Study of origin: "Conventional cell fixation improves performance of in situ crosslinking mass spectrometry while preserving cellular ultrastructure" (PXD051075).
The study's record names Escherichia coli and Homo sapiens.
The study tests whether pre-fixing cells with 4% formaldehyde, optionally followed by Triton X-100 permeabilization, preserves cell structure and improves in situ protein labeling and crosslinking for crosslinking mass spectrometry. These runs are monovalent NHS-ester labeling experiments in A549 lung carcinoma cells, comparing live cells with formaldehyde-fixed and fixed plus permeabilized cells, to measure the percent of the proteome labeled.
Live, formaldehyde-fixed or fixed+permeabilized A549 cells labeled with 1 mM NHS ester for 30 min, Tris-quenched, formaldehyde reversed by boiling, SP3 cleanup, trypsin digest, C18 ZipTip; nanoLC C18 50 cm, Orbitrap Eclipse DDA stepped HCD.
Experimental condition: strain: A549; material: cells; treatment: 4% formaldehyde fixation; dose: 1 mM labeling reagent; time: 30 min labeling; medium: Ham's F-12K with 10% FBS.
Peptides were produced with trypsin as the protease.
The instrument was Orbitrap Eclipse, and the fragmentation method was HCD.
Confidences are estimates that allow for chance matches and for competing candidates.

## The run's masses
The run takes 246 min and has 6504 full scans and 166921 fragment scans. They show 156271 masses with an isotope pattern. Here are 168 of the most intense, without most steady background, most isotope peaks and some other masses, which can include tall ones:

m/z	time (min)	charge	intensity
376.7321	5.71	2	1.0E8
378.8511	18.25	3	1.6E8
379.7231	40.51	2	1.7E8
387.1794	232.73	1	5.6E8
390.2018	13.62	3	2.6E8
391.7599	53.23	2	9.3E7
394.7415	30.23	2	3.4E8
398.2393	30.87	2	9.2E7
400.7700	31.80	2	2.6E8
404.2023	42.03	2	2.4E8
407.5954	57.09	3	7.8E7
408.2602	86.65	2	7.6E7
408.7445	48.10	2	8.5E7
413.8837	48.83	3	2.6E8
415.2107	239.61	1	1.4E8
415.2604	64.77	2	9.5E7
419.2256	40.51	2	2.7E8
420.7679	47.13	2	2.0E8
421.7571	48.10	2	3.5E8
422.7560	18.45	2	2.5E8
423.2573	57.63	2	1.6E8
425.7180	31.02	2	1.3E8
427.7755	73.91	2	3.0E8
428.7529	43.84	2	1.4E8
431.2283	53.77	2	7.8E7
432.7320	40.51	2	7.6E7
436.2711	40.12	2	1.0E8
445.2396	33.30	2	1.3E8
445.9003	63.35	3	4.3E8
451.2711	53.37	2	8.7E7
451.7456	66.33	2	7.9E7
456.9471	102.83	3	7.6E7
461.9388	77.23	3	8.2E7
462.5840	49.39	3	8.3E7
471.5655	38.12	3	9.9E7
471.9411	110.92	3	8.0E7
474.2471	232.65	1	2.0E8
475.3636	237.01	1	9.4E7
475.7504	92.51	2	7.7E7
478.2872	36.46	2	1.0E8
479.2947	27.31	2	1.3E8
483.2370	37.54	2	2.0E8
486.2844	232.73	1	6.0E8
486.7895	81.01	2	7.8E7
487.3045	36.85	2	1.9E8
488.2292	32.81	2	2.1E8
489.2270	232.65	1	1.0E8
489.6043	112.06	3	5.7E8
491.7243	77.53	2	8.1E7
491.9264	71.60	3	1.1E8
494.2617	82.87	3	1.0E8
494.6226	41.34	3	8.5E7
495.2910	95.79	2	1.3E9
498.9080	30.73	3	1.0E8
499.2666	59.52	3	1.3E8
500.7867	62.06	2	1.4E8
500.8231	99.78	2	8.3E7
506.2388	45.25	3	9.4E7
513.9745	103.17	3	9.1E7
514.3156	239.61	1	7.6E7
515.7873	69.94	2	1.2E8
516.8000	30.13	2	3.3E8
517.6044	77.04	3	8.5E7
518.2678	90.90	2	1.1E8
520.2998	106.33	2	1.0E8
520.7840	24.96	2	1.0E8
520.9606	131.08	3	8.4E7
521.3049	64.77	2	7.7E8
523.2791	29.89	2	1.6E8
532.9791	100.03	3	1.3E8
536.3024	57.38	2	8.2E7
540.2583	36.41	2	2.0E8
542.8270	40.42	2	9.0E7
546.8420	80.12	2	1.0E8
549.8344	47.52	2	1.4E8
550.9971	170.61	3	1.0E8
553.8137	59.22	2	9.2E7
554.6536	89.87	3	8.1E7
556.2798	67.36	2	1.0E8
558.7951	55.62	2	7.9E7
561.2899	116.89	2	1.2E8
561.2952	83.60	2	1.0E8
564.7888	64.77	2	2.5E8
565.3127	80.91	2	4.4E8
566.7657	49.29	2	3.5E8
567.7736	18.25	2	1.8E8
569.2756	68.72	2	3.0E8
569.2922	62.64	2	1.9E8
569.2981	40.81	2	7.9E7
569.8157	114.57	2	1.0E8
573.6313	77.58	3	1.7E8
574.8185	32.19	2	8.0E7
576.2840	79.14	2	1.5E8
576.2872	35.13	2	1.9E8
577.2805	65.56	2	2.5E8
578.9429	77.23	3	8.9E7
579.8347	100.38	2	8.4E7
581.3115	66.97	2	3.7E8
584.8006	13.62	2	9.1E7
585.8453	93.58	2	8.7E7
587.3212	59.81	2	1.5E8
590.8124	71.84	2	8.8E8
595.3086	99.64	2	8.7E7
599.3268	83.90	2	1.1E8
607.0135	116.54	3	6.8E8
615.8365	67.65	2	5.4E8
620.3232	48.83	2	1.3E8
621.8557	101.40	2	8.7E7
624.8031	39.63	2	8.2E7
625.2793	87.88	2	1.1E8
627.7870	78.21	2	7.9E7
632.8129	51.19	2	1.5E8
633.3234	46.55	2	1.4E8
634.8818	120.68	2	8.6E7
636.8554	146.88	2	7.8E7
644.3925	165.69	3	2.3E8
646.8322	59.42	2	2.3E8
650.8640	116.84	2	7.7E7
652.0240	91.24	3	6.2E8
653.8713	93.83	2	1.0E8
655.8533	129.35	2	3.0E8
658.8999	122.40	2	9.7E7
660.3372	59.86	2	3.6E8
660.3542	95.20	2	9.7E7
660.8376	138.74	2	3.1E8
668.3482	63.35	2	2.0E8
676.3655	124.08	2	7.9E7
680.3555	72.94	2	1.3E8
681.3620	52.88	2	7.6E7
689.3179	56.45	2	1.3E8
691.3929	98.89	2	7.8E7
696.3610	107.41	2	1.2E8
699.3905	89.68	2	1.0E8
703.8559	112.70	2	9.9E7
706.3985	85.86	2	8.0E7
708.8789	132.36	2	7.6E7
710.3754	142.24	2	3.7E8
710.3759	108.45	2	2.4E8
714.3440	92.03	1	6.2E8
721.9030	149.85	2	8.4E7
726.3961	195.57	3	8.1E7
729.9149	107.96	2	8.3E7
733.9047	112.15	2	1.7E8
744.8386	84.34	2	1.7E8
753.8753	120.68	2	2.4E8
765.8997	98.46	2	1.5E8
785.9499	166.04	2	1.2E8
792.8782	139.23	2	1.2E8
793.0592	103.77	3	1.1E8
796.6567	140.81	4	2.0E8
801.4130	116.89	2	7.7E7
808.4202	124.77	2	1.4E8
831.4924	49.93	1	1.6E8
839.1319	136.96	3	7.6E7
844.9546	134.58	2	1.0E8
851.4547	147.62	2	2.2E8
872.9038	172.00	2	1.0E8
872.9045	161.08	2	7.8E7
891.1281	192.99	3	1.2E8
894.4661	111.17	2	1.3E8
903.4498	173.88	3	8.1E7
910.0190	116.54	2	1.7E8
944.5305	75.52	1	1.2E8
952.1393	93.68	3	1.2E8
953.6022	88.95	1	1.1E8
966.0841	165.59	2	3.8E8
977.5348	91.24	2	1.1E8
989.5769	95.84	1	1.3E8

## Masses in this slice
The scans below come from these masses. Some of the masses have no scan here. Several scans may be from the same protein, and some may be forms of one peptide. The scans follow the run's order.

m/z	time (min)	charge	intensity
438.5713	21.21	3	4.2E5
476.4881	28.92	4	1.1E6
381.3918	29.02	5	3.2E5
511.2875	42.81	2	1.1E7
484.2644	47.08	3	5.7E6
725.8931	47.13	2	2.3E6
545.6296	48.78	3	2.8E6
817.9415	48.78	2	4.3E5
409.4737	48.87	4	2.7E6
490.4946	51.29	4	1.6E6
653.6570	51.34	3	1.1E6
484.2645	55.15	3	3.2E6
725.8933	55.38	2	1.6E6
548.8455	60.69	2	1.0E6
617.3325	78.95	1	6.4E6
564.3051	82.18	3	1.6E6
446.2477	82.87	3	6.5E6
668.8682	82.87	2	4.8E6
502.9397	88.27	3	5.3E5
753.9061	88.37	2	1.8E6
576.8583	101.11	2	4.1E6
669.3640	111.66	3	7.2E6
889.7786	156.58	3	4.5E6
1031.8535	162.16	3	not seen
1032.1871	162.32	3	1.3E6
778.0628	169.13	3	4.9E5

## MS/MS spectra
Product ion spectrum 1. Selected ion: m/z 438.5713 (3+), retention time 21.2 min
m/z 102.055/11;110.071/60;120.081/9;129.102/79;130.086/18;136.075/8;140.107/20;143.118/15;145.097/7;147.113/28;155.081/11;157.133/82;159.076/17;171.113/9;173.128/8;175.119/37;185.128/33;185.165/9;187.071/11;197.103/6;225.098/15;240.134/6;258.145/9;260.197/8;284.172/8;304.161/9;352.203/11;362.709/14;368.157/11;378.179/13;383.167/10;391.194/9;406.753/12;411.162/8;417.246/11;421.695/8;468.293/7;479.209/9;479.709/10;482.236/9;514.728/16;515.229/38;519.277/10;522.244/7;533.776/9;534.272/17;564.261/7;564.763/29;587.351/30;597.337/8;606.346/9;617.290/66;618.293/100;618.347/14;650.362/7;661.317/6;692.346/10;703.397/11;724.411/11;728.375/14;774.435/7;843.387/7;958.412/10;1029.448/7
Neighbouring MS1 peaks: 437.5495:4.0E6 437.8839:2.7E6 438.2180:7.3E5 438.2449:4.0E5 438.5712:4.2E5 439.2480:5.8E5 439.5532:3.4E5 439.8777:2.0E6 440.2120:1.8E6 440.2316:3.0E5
Best candidate: TKQTMHGILER
Confidence: 0.99
From: Fructose-2,6-bisphosphatase TIGAR (TIGAR, Q9NQ88)
Peak assignments:
mz,ion
110.07,immonium H
175.12,y1
587.35,y5
534.27,y9-NH3++
362.71,y6++
724.41,y6
417.25,y3
102.06,immonium E
533.78,y9-H2O++
304.16,y2

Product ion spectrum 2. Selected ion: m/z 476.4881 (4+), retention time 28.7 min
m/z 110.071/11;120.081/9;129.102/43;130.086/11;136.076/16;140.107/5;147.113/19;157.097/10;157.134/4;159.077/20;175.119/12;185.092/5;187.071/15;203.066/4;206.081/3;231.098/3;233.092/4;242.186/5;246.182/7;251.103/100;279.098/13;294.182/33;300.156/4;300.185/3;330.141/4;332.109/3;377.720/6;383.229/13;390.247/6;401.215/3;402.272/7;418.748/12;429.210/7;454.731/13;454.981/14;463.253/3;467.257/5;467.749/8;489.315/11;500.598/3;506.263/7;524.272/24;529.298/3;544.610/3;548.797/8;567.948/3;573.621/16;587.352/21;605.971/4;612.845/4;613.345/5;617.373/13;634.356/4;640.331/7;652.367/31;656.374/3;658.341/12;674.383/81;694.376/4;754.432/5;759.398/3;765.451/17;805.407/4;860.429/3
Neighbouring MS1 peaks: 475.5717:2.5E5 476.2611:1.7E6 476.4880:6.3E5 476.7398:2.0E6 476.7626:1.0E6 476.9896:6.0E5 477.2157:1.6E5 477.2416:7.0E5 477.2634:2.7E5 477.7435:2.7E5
Best candidate: SPSDEYKDNLHQVSKR
Confidence: 0.99
From: mRNA turnover protein 4 homolog (MRTO4, Q9UKD2)
Peak assignments:
mz,ion
136.08,immonium Y
573.62,y14+++
454.98,y15++++ M+1
454.73,y15++++
617.37,y5
175.12,y1
489.32,y4
110.07,immonium H
157.10,a2
548.80,y9++
506.26,y12+++
390.25,y3
377.72,y6++
613.35,y10++ M+1
754.43,y6
185.09,b2
612.85,y10++
605.97,y15+++
694.38,y11++
544.61,y13+++
463.25,y11+++
300.19,y5-H2O++
Likely interfering peptide: DALKTEFK, 2+, precursor 476.26. Ions: y1 147.11, b2 187.07, y2 294.18, b3 300.16, y4 524.27, b5 529.30, y5 652.37, b6 658.34, y6 765.45, b7 805.41

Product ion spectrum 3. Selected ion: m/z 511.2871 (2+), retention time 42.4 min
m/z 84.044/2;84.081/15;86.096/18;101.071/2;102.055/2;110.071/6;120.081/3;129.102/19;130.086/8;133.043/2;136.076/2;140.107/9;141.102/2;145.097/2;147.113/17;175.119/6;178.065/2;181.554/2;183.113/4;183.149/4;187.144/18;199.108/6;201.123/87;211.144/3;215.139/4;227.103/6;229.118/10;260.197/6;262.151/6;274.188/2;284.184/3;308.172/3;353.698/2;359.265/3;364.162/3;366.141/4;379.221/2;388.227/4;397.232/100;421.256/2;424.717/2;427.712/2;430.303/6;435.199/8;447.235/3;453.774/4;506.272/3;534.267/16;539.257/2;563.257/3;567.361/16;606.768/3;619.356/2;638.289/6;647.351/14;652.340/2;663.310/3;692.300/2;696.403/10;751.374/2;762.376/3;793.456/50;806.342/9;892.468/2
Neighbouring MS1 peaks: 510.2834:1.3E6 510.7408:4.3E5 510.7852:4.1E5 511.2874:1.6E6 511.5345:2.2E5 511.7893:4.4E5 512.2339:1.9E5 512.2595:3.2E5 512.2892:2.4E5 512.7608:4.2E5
Best candidate: DLPEHAVLK
Confidence: 0.99
From: Heterogeneous nuclear ribonucleoprotein U (HNRNPU, Q00839)
Peak assignments:
mz,ion
397.23,y7++
201.12,a2
793.46,y7
129.10,y1-H2O
86.10,immonium L/I
147.11,y1
567.36,y5
534.27,int PEHAV
84.08,immonium K-NH3
647.35,int PEHAVL
229.12,b2
696.40,y6
130.09,y1-NH3
435.20,int PEHA
227.10,int PE
110.07,immonium H
260.20,y2
199.11,int PE-CO
430.30,y4
453.77,y8++
183.15,int LP-CO
388.23,y7-H2O++
762.38,b7
364.16,int PEH
211.14,int LP
308.17,int HAV
663.31,b6
284.18,y5++
359.27,y3
84.04,immonium E-H2O
102.06,immonium E
421.26,int HAVL

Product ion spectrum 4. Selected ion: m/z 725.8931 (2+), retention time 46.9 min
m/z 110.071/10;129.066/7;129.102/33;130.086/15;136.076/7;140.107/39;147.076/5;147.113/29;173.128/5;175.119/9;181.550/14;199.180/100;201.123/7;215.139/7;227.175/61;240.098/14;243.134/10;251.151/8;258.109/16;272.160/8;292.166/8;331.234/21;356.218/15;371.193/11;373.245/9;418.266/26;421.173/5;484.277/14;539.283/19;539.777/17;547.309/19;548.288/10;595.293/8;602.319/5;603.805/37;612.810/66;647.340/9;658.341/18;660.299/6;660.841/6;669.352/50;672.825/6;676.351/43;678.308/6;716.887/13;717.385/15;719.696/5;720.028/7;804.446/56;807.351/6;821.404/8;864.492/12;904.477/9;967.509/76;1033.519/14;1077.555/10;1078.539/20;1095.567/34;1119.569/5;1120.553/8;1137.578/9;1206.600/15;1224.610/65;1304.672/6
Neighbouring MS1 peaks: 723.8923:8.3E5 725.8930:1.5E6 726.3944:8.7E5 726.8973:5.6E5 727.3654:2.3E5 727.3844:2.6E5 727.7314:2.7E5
Best candidate: LLEQYKEESK[Propionyl]K
Confidence: 0.90
From: Heterogeneous nuclear ribonucleoprotein U (HNRNPU, Q00839)
Peak assignments:
mz,ion
199.18,a2
967.51,y7
612.81,y9++
1224.61,y9
227.18,b2
804.45,y6
669.35,y10++
676.35,y5
603.81,y9-H2O++
1095.57,y8
129.10,y1-H2O
147.11,y1
418.27,y3
331.23,y2
1078.54,y8-NH3
547.31,y4
539.28,y8-H2O++
658.34,y5-H2O
539.78,y8-NH3++
258.11,int EQ
717.39,p-NH3++
1206.60,y9-H2O
356.22,b3
130.09,y1-NH3
1033.52,b8
484.28,b4
240.10,int EQ-H2O
716.89,p-H2O++
371.19,int LEQ
548.29,y8++
243.13,int LE
1077.56,y8-H2O
904.48,b7
647.34,b5
272.16,int SK[Propionyl]
292.17,int YK
1120.55,b9
136.08,immonium Y
215.14,int LE-CO
1304.67,b10
660.84,y10-NH3++
421.17,int EQY

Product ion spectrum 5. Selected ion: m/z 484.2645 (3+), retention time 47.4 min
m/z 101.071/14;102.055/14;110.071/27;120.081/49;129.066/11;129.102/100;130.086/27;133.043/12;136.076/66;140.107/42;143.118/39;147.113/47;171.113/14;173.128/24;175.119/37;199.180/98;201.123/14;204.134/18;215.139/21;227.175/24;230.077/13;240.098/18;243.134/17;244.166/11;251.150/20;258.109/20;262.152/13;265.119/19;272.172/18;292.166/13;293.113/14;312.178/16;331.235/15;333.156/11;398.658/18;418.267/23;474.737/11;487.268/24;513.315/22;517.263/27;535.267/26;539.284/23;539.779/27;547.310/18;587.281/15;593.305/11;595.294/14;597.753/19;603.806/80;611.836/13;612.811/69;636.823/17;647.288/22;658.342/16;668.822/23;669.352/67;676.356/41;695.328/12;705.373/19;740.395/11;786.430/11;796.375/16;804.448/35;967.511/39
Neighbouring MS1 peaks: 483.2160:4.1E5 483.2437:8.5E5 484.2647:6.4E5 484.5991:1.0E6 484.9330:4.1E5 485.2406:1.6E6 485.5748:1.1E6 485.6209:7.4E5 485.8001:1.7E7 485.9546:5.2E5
The same neutral mass as scan 4, in a different charge state and at about the same time. The peaks in common include that scan's y2, y3, y4, y5, y6, y7, y9++ and y10++.
Best candidate: LLEQYKEESK[Propionyl]K
Confidence: 0.90
From: Heterogeneous nuclear ribonucleoprotein U (HNRNPU, Q00839)
Peak assignments:
mz,ion
129.10,y1-H2O
199.18,a2
603.81,y9-H2O++
612.81,y9++
669.35,y10++
136.08,immonium Y
147.11,y1
676.36,y5
967.51,y7
804.45,y6
130.09,y1-NH3
517.26,b8++
539.78,y8-NH3++
227.18,b2
539.28,y8-H2O++
418.27,y3
215.14,int LE-CO
258.11,int EQ
240.10,int EQ-H2O
547.31,y4
243.13,int LE
658.34,y5-H2O
331.24,y2
201.12,y3-NH3++
101.07,immonium Q
102.06,immonium E
292.17,int YK
786.43,y6-H2O

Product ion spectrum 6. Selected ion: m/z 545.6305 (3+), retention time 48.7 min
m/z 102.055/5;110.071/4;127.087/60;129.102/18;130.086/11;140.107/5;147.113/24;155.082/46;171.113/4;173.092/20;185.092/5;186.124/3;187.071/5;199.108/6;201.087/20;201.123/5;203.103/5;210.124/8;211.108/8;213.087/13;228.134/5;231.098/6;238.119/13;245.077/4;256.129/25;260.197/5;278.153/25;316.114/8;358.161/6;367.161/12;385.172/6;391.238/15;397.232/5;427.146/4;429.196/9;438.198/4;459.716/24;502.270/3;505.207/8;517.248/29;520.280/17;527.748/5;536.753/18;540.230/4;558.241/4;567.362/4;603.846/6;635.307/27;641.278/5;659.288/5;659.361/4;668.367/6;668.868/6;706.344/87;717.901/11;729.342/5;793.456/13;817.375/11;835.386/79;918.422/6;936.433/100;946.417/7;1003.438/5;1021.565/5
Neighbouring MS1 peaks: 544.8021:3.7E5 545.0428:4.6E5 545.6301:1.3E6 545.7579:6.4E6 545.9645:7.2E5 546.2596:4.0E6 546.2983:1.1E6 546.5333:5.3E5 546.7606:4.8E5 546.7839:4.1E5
Compared with scan 3, this peptide measures about 613.31 Da heavier. Shared peaks include scan 3's y1, y2, y5, y7 and y7++.
Best candidate: AEVEGKDLPEHAVLK
Confidence: 0.99
From: Heterogeneous nuclear ribonucleoprotein U (HNRNPU, Q00839)
Peak assignments:
mz,ion
147.11,y1
173.09,a2
201.09,b2
129.10,y1-H2O
793.46,y7
130.09,y1-NH3
717.90,y13++
429.20,b4
603.85,y11++
668.87,y12++ M+1
668.37,y12++
1021.57,y9
397.23,y7++
729.34,b7
102.06,immonium E
260.20,y2
659.36,y12-H2O++
567.36,y5
110.07,immonium H
Likely interfering peptide: GPTEADELMK, 2+, precursor 545.76. Ions: b2 155.08, b3 256.13, y2 278.15, b4 385.17, y3 391.24, y4 520.28, y5 635.31, y6 706.34, y7 835.39, y8 936.43

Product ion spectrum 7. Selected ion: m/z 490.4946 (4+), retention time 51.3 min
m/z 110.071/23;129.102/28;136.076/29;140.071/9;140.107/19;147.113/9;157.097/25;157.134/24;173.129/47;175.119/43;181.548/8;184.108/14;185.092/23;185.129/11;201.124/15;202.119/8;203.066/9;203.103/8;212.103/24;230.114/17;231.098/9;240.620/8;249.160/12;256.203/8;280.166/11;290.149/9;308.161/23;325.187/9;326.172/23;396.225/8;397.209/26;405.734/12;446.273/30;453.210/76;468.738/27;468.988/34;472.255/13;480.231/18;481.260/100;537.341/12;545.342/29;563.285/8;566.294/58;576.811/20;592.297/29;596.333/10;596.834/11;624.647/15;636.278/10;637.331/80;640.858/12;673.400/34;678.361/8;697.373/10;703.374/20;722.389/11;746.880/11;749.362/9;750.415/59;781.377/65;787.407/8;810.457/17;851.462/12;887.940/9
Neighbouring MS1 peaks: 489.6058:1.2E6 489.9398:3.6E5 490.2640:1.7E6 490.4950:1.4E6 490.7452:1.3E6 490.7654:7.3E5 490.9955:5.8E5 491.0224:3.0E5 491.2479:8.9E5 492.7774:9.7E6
Relative to scan 2, this peptide measures about 56.03 Da heavier. Shared peaks include scan 2's b2 and y1. Shifted by that mass, divided by the ion's charge: scan 2's y3 to 446.27, y4 to 545.34, y5 to 673.40, y6 to 810.46, y6++ to 405.73.
Best candidate: SPSDEYKDNLHQVSK[Propionyl]R
Confidence: 0.85
From: mRNA turnover protein 4 homolog (MRTO4, Q9UKD2)
Peak assignments:
mz,ion
175.12,y1
673.40,y5
468.99,y15++++ M+1
446.27,y3
136.08,immonium Y
592.30,y14+++
545.34,y4
468.74,y15++++
157.10,a2
110.07,immonium H
185.09,b2
576.81,y9++
810.46,y6
624.65,y15+++
405.73,y6++
640.86,y10++
722.39,y11++
887.94,y14++
563.29,y13+++

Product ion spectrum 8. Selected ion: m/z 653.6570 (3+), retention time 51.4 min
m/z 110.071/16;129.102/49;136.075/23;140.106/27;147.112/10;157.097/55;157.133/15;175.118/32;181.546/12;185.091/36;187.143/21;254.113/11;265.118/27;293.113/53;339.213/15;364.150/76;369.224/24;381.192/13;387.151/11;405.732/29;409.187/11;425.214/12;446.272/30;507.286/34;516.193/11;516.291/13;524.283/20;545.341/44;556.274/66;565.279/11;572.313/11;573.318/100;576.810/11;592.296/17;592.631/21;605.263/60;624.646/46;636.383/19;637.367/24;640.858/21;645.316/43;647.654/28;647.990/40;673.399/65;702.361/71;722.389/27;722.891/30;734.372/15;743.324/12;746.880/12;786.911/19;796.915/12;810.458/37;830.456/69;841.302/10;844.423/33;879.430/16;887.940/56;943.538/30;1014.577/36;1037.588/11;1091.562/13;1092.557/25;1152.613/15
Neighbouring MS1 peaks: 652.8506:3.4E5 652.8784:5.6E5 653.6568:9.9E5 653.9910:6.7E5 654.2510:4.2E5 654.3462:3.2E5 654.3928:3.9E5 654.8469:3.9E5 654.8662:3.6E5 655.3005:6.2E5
The same neutral mass as scan 7, at another charge and at about the same time. Recurring here: that scan's y6, y6++, y9++, y10++, y11++, y14++, y14+++ and y15+++.
Best candidate: SPSDEYKDNLHQVSK[Propionyl]R
Confidence: 0.90
From: mRNA turnover protein 4 homolog (MRTO4, Q9UKD2)
Peak assignments:
mz,ion
673.40,y5
887.94,y14++
157.10,a2
624.65,y15+++
545.34,y4
647.99,p-H2O+++ M+1
810.46,y6
185.09,b2
844.42,y13++
175.12,y1
722.89,y11++ M+1
446.27,y3
405.73,y6++
647.65,p-H2O+++
722.39,y11++
136.08,immonium Y
592.63,y14+++ M+1
640.86,y10++
786.91,y12++
592.30,y14+++
110.07,immonium H
879.43,y14-NH3++
1152.61,y9
576.81,y9++
516.19,b5
1037.59,y8
387.15,b4
254.11,b3-H2O

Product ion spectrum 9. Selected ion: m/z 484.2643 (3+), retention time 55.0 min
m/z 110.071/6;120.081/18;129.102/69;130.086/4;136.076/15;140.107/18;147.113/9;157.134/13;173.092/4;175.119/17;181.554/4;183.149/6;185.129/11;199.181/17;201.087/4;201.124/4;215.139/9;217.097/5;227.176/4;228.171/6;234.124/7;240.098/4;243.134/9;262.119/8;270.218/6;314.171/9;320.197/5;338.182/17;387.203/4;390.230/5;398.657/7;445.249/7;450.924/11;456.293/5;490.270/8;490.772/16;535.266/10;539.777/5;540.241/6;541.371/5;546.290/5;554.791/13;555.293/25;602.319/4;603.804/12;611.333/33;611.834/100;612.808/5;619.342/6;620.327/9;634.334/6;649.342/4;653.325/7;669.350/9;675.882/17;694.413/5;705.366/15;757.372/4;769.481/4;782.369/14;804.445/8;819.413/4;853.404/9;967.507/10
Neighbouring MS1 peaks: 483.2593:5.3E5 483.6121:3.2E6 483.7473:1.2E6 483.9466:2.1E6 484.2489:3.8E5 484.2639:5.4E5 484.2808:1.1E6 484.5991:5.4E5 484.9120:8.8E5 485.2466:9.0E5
Same neutral mass as scan 4, at another charge, but 8 min later. A modification may sit on another residue here, which would move the fragments between the two sites. Shared peaks include that scan's b2, y1, y6, y7, y9++ and y10++.
Best candidate: LLEQYK[Propionyl]EESKK
Confidence: 0.70
From: Heterogeneous nuclear ribonucleoprotein U (HNRNPU, Q00839), if the peptide is right
Peak assignments:
mz,ion
129.10,y1-H2O
199.18,a2
136.08,immonium Y
603.80,y9-H2O++
967.51,y7
620.33,y5
669.35,y10++
147.11,y1
804.45,y6
612.81,y9++
539.78,y8-NH3++
130.09,y1-NH3
227.18,b2
602.32,y5-H2O

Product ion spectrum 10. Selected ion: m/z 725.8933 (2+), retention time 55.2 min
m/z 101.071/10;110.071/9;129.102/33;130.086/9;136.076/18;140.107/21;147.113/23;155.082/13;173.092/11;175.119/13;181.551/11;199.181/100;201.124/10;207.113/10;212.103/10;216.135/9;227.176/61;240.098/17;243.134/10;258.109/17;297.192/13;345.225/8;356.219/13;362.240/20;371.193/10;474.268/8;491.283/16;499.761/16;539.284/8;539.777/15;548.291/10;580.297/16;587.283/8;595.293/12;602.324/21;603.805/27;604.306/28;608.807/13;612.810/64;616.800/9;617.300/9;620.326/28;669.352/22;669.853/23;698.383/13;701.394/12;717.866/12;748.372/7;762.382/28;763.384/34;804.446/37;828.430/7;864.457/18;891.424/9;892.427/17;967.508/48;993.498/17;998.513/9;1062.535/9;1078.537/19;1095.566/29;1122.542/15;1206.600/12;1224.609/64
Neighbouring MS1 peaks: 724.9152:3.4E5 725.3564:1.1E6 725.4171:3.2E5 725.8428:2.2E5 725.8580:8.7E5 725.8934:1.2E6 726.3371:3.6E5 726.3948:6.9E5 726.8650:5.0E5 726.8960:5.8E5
Same neutral mass as scan 5, at another charge, but 8 min later. A modification may sit on another residue here, which would move the fragments between the two sites. The peaks in common include that scan's b2, y1, y6, y7, y9++ and y10++.
Best candidate: LLEQYK[Propionyl]EESKK
Confidence: 0.90
From: Heterogeneous nuclear ribonucleoprotein U (HNRNPU, Q00839)
Peak assignments:
mz,ion
199.18,a2
612.81,y9++
1224.61,y9
227.18,b2
967.51,y7
804.45,y6
129.10,y1-H2O
1095.57,y8
620.33,y5
604.31,y9-H2O++ M+1
603.81,y9-H2O++
147.11,y1
669.85,y10++ M+1
669.35,y10++
362.24,y3
1078.54,y8-NH3
136.08,immonium Y
258.11,int EQ
240.10,int EQ-H2O
491.28,y4
539.78,y8-NH3++
356.22,b3
1206.60,y9-H2O
548.29,y8++
371.19,int LEQ
243.13,int LE
101.07,immonium Q
216.14,int SK
130.09,y1-NH3
539.28,y8-H2O++

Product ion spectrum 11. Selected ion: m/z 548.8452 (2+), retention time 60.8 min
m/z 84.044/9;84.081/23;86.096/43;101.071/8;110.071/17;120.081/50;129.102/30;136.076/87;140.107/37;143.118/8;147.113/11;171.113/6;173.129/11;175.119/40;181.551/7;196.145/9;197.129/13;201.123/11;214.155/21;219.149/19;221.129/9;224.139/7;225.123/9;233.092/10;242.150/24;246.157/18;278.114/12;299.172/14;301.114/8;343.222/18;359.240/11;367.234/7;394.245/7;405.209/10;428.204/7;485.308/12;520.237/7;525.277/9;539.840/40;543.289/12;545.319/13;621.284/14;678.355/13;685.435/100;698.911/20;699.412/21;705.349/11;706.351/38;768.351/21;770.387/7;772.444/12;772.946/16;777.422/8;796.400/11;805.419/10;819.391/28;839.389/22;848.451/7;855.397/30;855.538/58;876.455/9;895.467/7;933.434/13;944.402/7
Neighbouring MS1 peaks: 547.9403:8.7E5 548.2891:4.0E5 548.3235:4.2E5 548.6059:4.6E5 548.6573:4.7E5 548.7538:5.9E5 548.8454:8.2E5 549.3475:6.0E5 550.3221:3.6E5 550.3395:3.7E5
Best candidate: QLGLPTALKR
Confidence: 0.90
From: mRNA turnover protein 4 homolog (MRTO4, Q9UKD2)
Peak assignments:
mz,ion
685.44,y6
855.54,y8
86.10,immonium L/I
539.84,p-H2O++
175.12,y1
242.15,b2
84.08,immonium K-NH3
214.16,a2
343.22,y6++
299.17,b3
225.12,b2-NH3
84.04,immonium Q-NH3
101.07,a1
224.14,b2-H2O
394.25,b4-H2O

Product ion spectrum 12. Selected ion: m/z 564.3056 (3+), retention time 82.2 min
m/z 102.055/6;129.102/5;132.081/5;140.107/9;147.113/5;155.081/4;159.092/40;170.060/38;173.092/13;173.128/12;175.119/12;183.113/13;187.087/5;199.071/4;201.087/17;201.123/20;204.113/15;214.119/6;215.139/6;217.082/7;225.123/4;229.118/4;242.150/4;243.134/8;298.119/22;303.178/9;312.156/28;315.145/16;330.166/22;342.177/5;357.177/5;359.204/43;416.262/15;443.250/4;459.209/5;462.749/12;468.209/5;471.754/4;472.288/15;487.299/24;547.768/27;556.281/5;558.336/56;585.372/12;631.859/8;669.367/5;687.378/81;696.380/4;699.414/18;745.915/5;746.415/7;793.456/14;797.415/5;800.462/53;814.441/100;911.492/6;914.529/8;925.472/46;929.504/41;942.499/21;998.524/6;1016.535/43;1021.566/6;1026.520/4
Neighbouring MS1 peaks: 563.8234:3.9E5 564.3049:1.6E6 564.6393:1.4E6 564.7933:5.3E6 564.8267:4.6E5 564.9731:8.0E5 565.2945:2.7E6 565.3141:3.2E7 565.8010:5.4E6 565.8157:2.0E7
Best candidate: AEVEGK[Propionyl]DLPEHAVLK
Confidence: 0.40
From: Heterogeneous nuclear ribonucleoprotein U (HNRNPU, Q00839), if the peptide is right
Peak assignments:
mz,ion
687.38,y12-H2O++
201.09,b2
793.46,y7
173.09,a2
631.86,y11++
746.42,y13++ M+1
102.06,immonium E
1021.57,y9
468.21,b5-H2O
129.10,y1-H2O
147.11,y1
745.92,y13++
696.38,y12++

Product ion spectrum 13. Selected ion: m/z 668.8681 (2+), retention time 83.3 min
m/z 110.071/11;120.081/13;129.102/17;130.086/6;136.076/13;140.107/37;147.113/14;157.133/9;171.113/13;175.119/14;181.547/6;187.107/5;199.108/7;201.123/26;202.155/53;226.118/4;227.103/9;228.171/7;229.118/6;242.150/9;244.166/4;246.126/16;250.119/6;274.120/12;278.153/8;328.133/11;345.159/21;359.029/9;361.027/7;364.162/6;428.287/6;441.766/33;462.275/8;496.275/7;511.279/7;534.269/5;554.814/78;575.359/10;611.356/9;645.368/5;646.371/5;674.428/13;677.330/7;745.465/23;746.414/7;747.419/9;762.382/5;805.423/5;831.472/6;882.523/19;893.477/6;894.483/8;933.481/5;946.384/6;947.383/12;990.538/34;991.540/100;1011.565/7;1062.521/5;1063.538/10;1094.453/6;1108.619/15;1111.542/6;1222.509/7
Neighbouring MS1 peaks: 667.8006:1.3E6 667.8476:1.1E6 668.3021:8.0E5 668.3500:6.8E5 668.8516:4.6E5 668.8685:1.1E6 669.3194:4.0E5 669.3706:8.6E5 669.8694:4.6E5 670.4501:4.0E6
Against scan 3, the neutral mass is about 315.16 Da heavier. Shared peaks include that scan's b2, b7 and y1. Moved by the same mass, divided by the ion's charge: that scan's y2 to 575.36 (y4 here), y3 to 674.43 (y5 here), y4 to 745.47 (y6 here), y5 to 882.52 (y7 here), y5++ to 441.77 (y7++ here).
Best candidate: DLPEHAVLK[Propionyl]MK
Confidence: 0.90
From: Heterogeneous nuclear ribonucleoprotein U (HNRNPU, Q00839)
Peak assignments:
mz,ion
554.81,y9++
441.77,y7++
201.12,a2
745.47,y6
882.52,y7
129.10,y1-H2O
1108.62,y9
147.11,y1
674.43,y5
110.07,immonium H
575.36,y4
611.36,y10++
462.28,y3
278.15,y2
1011.57,y8
364.16,int PEH
130.09,y1-NH3
229.12,b2
534.27,int PEHAV
762.38,b7

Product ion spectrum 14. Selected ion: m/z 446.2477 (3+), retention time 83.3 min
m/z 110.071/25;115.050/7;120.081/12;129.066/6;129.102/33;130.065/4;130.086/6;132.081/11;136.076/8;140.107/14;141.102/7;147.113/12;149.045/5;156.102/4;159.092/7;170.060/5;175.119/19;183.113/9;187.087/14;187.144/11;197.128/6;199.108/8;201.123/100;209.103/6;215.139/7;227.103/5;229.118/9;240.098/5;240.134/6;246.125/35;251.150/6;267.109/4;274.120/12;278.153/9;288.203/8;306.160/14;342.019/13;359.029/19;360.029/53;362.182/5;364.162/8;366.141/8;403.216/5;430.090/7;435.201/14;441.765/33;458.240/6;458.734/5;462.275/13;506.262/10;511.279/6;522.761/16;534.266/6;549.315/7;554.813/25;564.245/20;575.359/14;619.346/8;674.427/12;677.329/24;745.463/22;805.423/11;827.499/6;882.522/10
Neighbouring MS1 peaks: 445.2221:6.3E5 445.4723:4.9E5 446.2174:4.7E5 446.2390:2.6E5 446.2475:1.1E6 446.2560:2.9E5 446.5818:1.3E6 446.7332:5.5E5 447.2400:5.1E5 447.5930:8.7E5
The same neutral mass as scan 13, at another charge and at about the same time. Shared peaks include scan 13's y2, y3, y4, y5, y6, y7, y7++ and y9++.
Best candidate: DLPEHAVLK[Propionyl]MK
Confidence: 0.90
From: Heterogeneous nuclear ribonucleoprotein U (HNRNPU, Q00839)
Peak assignments:
mz,ion
201.12,a2
441.77,y7++
129.10,y1-H2O
110.07,immonium H
554.81,y9++
745.46,y6
435.20,int PEHA
575.36,y4
462.28,y3
674.43,y5
147.11,y1
882.52,y7
278.15,y2
229.12,b2
364.16,int PEH
534.27,int PEHAV
130.09,y1-NH3

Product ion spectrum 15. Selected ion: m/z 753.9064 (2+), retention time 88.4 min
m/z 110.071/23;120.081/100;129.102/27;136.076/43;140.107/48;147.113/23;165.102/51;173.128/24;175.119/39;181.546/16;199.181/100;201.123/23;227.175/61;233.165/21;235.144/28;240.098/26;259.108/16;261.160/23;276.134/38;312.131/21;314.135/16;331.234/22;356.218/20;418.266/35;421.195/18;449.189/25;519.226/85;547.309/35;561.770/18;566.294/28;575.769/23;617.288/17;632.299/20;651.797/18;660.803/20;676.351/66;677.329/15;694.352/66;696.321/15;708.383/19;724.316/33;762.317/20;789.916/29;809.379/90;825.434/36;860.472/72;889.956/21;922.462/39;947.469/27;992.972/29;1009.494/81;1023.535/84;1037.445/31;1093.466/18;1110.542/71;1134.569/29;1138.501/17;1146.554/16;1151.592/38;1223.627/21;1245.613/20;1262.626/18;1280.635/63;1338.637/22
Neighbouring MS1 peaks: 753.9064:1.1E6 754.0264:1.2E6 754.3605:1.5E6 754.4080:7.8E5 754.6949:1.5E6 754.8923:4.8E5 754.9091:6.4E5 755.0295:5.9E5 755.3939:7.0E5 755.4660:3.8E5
Relative to scan 10, this peptide measures about 56.03 Da heavier. Recurring here: that scan's b2, b3 and y1. Shifted by that mass: scan 10's y3 to 418.27, y4 to 547.31, y5 to 676.35, y6 to 860.47, y7 to 1023.54.
Best candidate: LLEQYK[Propionyl]EESK[Propionyl]K
Confidence: 0.90
From: Heterogeneous nuclear ribonucleoprotein U (HNRNPU, Q00839)
Peak assignments:
mz,ion
199.18,a2
1023.54,y7
860.47,y6
676.35,y5
1280.64,y9
227.18,b2
136.08,immonium Y
1151.59,y8
547.31,y4
418.27,y3
1134.57,y8-NH3
129.10,y1-H2O
147.11,y1
331.23,y2
356.22,b3
1262.63,y9-H2O

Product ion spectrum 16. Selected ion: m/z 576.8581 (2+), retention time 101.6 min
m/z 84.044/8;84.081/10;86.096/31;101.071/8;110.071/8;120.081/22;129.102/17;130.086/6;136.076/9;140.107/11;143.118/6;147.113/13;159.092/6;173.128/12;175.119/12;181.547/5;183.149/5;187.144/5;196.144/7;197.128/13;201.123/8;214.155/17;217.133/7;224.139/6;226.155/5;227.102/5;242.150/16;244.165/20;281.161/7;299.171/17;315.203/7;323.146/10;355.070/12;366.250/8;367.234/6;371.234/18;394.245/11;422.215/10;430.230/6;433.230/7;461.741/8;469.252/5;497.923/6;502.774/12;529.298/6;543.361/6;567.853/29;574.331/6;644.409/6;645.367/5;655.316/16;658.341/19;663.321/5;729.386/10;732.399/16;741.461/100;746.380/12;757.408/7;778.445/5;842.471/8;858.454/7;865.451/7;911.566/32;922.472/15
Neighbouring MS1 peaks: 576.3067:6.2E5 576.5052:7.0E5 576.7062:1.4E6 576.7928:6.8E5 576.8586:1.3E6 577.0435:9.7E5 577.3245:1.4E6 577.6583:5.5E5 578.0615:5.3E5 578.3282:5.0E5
Relative to scan 11, the neutral mass is about 56.03 Da heavier. The peaks in common include that scan's b2, b3 and y1. Moved by the same mass, divided by the ion's charge: scan 11's y6 to 741.46, y6++ to 371.23, y8 to 911.57.
Best candidate: QLGLPTALK[Propionyl]R
Confidence: 0.90
From: mRNA turnover protein 4 homolog (MRTO4, Q9UKD2)
Peak assignments:
mz,ion
741.46,y6
911.57,y8
86.10,immonium L/I
567.85,p-H2O++
371.23,y6++
214.16,a2
299.17,b3
242.15,b2
175.12,y1
394.25,b4-H2O
101.07,a1
84.04,immonium Q-NH3
281.16,b3-H2O
644.41,y5
224.14,b2-H2O
543.36,y4

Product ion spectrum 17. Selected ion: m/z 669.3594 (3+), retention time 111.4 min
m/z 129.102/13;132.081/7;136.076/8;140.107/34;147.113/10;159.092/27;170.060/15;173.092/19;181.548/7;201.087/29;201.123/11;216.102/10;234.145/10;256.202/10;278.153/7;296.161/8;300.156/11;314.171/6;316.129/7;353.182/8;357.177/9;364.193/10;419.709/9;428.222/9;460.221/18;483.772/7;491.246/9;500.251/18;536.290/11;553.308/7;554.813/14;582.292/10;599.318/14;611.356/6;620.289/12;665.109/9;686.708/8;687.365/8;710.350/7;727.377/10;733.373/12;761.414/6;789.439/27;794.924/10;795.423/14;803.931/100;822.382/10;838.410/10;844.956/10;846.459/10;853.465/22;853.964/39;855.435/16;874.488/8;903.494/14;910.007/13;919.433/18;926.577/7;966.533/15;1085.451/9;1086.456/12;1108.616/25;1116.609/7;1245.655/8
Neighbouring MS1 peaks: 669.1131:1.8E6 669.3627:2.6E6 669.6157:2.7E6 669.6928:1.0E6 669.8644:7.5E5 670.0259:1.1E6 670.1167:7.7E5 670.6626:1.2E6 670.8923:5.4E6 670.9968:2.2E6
Best candidate: AEVEGK[Propionyl]DLPEHAVLK[Propionyl]MK
Confidence: 0.40
From: Heterogeneous nuclear ribonucleoprotein U (HNRNPU, Q00839), if the peptide is right
Peak assignments:
mz,ion
853.96,y14++
201.09,b2
789.44,y13++
1108.62,y9
173.09,a2
554.81,y9++
903.49,y15++
129.10,y1-H2O
300.16,b3
844.96,y14-H2O++
147.11,y1
357.18,int GK[Propionyl]D
278.15,y2
611.36,y10++

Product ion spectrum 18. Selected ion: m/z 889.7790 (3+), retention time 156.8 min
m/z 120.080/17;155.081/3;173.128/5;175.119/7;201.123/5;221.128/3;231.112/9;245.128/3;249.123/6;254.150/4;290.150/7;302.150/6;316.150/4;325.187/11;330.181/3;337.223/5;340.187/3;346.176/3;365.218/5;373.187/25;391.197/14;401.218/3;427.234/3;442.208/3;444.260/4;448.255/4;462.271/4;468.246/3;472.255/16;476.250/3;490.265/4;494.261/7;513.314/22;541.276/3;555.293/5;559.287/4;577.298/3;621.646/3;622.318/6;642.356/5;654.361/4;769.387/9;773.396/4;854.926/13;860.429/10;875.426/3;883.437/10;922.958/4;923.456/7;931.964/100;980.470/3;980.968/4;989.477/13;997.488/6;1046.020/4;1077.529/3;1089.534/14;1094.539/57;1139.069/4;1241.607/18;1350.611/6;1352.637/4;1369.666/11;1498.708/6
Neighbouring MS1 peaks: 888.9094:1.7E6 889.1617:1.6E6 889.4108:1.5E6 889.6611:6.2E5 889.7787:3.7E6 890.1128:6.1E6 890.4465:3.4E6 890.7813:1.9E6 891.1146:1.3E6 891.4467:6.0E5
Best candidate: AAFTVSLDPGPLEQFPHSMEPQLR
Confidence: 0.99
From: mRNA turnover protein 4 homolog (MRTO4, Q9UKD2)
Peak assignments:
mz,ion
931.96,y16++
1094.54,y9
373.19,b4-H2O
513.31,y4
1241.61,y10
120.08,immonium F
472.26,b5-H2O
1089.53,y19++
391.20,b4
989.48,y17++
854.93,y14++
1369.67,y11
883.44,y15++
860.43,y7
231.11,int FT-H2O
494.26,int PGPLE
290.15,b3
923.46,y16-NH3++
175.12,y1
1498.71,y12
249.12,int FT
622.32,int PGPLEQ
997.49,y8
365.22,int PGPL
173.13,int TV-CO
201.12,int TV
642.36,y5
773.40,y6
922.96,y16-H2O++
490.27,b5
1139.07,y20++
1352.64,y11-NH3
316.15,int SLD
559.29,b6-H2O
980.97,y17-NH3++
462.27,a5
1046.02,y18++
340.19,int PLE
221.13,int FT-CO
155.08,int PG
577.30,b6
245.13,int FP
980.47,y8-NH3
468.25,int PLEQ

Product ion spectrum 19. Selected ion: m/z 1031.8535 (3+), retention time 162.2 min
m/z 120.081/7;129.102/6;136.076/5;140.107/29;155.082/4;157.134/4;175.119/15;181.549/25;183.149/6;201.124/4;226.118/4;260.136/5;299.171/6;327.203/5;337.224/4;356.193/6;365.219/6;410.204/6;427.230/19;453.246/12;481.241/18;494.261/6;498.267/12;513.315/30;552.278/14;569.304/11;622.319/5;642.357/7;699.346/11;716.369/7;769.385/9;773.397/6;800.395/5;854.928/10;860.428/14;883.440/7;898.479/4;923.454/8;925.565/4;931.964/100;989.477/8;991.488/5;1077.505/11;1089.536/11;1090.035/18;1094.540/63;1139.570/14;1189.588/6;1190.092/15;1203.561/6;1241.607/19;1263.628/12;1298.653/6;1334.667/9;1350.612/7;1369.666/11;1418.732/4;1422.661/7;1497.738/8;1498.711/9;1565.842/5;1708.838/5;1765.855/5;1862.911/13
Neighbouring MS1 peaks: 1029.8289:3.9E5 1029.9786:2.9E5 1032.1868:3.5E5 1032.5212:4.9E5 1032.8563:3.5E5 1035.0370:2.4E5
Compared with scan 18, this peptide measures about 426.22 Da heavier. The peaks in common include that scan's y10, y11, y12, y14++, y15++, y16++, y17++ and y19++. Shifted by that mass: that scan's b3 to 716.37 (b7 here).
Best candidate: AGNK[Propionyl]AAFTVSLDPGPLEQFPHSMEPQLR
Confidence: 0.90
From: mRNA turnover protein 4 homolog (MRTO4, Q9UKD2)
Peak assignments:
mz,ion
931.96,y16++
1094.54,y9
513.32,y4
427.23,b4
1241.61,y10
481.24,b5-NH3
1090.04,y19++ M+1
175.12,y1
1190.09,y21++ M+1
860.43,y7
552.28,b6-NH3
1862.91,y16
498.27,b5
1077.51,y9-NH3
1089.54,y19++
1369.67,y11
699.35,b7-NH3
569.30,b6
854.93,y14++
1498.71,y12
989.48,y17++
923.45,y16-NH3++
642.36,y5
716.37,b7
120.08,immonium F
883.44,y15++
1189.59,y21++
410.20,b4-NH3
773.40,y6
1298.65,y23++
299.17,int NK[Propionyl]
494.26,int PGPLE
356.19,int GNK[Propionyl]
365.22,int PGPL
1708.84,y14
327.20,int K[Propionyl]AA
622.32,int PGPLEQ
1765.86,y15
800.40,b8-NH3
226.12,int PQ
898.48,b9-H2O
155.08,int PG
201.12,int TV

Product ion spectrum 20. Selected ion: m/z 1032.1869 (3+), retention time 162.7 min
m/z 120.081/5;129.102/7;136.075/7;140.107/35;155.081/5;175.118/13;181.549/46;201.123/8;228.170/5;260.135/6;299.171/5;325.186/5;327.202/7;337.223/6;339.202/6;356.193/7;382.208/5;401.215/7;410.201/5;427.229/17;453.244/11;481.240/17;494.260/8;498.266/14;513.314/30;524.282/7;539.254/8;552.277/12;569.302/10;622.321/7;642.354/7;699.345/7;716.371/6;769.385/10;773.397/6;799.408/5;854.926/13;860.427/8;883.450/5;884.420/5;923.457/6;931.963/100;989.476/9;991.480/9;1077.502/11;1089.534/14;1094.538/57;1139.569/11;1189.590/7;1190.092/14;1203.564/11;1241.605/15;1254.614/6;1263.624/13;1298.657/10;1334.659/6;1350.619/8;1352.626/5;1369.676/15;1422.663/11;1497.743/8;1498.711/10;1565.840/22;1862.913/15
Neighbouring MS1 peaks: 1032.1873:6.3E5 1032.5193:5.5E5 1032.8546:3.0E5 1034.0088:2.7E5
Best candidate: AGNK[Propionyl]AAFTVSLDPGPLEQFPHSMEPQLR picked at isotope +1
Confidence: 0.90
From: mRNA turnover protein 4 homolog (MRTO4, Q9UKD2)
Peak assignments:
mz,ion
931.96,y16++
1094.54,y9
513.31,y4
481.24,b5-NH3
427.23,b4
1862.91,y16
1369.68,y11
1241.61,y10
1190.09,y21++ M+1
1089.53,y19++
498.27,b5
175.12,y1
854.93,y14++
552.28,b6-NH3
569.30,b6
1498.71,y12
989.48,y17++
539.25,y9-NH3++
494.26,int PGPLE
201.12,int TV
860.43,y7
1189.59,y21++
356.19,int GNK[Propionyl]
699.35,b7-NH3
622.32,int PGPLEQ
327.20,int K[Propionyl]AA
642.35,y5
773.40,y6
339.20,int PQL
1254.61,y22-NH3++
923.46,y16-NH3++
716.37,b7
155.08,int PG
799.41,b8-H2O
120.08,immonium F
299.17,int NK[Propionyl]
410.20,b4-NH3

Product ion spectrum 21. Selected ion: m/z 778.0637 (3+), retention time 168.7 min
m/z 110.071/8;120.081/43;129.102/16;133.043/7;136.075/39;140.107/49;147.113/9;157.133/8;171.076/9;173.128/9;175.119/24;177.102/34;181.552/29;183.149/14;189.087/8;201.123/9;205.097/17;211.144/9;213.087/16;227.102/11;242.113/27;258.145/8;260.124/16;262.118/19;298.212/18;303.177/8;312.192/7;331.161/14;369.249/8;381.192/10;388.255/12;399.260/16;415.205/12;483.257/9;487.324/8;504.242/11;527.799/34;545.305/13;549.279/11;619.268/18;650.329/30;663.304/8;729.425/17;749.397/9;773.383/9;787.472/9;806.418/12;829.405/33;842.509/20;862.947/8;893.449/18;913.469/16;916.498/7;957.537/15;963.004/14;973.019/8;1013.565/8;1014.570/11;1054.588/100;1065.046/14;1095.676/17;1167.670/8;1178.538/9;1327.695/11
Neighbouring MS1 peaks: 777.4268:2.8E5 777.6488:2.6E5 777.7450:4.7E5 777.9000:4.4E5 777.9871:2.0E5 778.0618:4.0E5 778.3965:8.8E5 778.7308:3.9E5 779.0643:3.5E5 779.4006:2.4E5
Best candidate: STAAPLTMTMC[Carbamidomethyl]LPDLK[Propionyl]EIQR
Confidence: 0.90
From: GDP-fucose protein O-fucosyltransferase 1 (POFUT1, Q9H488)
Peak assignments:
mz,ion
1054.59,y8
527.80,y8++
242.11,b3-H2O
175.12,y1
842.51,y6
729.43,y5
260.12,b3
957.54,y7
331.16,b4
545.31,y4
1327.70,y10
171.08,b2-H2O
773.38,b8
303.18,y2
189.09,b2
1167.67,y9
312.19,int PLT
133.04,immonium C(cam)

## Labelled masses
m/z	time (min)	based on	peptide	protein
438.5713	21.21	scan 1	TKQTMHGILER	TIGAR
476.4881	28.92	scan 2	SPSDEYKDNLHQVSKR	MRTO4
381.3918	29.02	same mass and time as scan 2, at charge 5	SPSDEYKDNLHQVSKR	MRTO4
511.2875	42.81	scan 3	DLPEHAVLK	HNRNPU
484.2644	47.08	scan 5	LLEQYKEESK[Propionyl]K	HNRNPU
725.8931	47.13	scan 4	LLEQYKEESK[Propionyl]K	HNRNPU
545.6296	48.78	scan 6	AEVEGKDLPEHAVLK	HNRNPU
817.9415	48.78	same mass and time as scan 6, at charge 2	AEVEGKDLPEHAVLK	HNRNPU
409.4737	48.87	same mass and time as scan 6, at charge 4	AEVEGKDLPEHAVLK	HNRNPU
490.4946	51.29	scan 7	SPSDEYKDNLHQVSK[Propionyl]R	MRTO4
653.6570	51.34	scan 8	SPSDEYKDNLHQVSK[Propionyl]R	MRTO4
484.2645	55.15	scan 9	LLEQYK[Propionyl]EESKK (uncertain)	HNRNPU, if the peptide is right
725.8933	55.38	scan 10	LLEQYK[Propionyl]EESKK	HNRNPU
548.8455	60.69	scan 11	QLGLPTALKR	MRTO4
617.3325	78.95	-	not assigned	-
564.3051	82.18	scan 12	AEVEGK[Propionyl]DLPEHAVLK (only a guess)	HNRNPU, if the peptide is right
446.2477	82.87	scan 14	DLPEHAVLK[Propionyl]MK	HNRNPU
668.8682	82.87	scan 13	DLPEHAVLK[Propionyl]MK	HNRNPU
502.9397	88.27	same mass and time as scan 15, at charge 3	LLEQYK[Propionyl]EESK[Propionyl]K	HNRNPU
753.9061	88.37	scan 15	LLEQYK[Propionyl]EESK[Propionyl]K	HNRNPU
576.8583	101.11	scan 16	QLGLPTALK[Propionyl]R	MRTO4
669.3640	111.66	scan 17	AEVEGK[Propionyl]DLPEHAVLK[Propionyl]MK (only a guess)	HNRNPU, if the peptide is right
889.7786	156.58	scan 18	AAFTVSLDPGPLEQFPHSMEPQLR	MRTO4
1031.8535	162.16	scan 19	AGNK[Propionyl]AAFTVSLDPGPLEQFPHSMEPQLR	MRTO4
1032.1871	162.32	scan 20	AGNK[Propionyl]AAFTVSLDPGPLEQFPHSMEPQLR picked at isotope +1	MRTO4
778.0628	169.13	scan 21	STAAPLTMTMC[Carbamidomethyl]LPDLK[Propionyl]EIQR	POFUT1

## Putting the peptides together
- Scans 2, 7, 8, 11, 16, 18, 19 and 20: 4 peptides of mRNA turnover protein 4 homolog (MRTO4, Q9UKD2). These scans cover residues 80-95 and 127-164 of its 239 residues.
- Scans 3, 4, 5, 6, 10, 13, 14 and 15: 4 peptides of Heterogeneous nuclear ribonucleoprotein U (HNRNPU, Q00839). These scans cover residues 621-637 and 665-675 of its 825 residues. Scans 9, 12 and 17 may belong here too.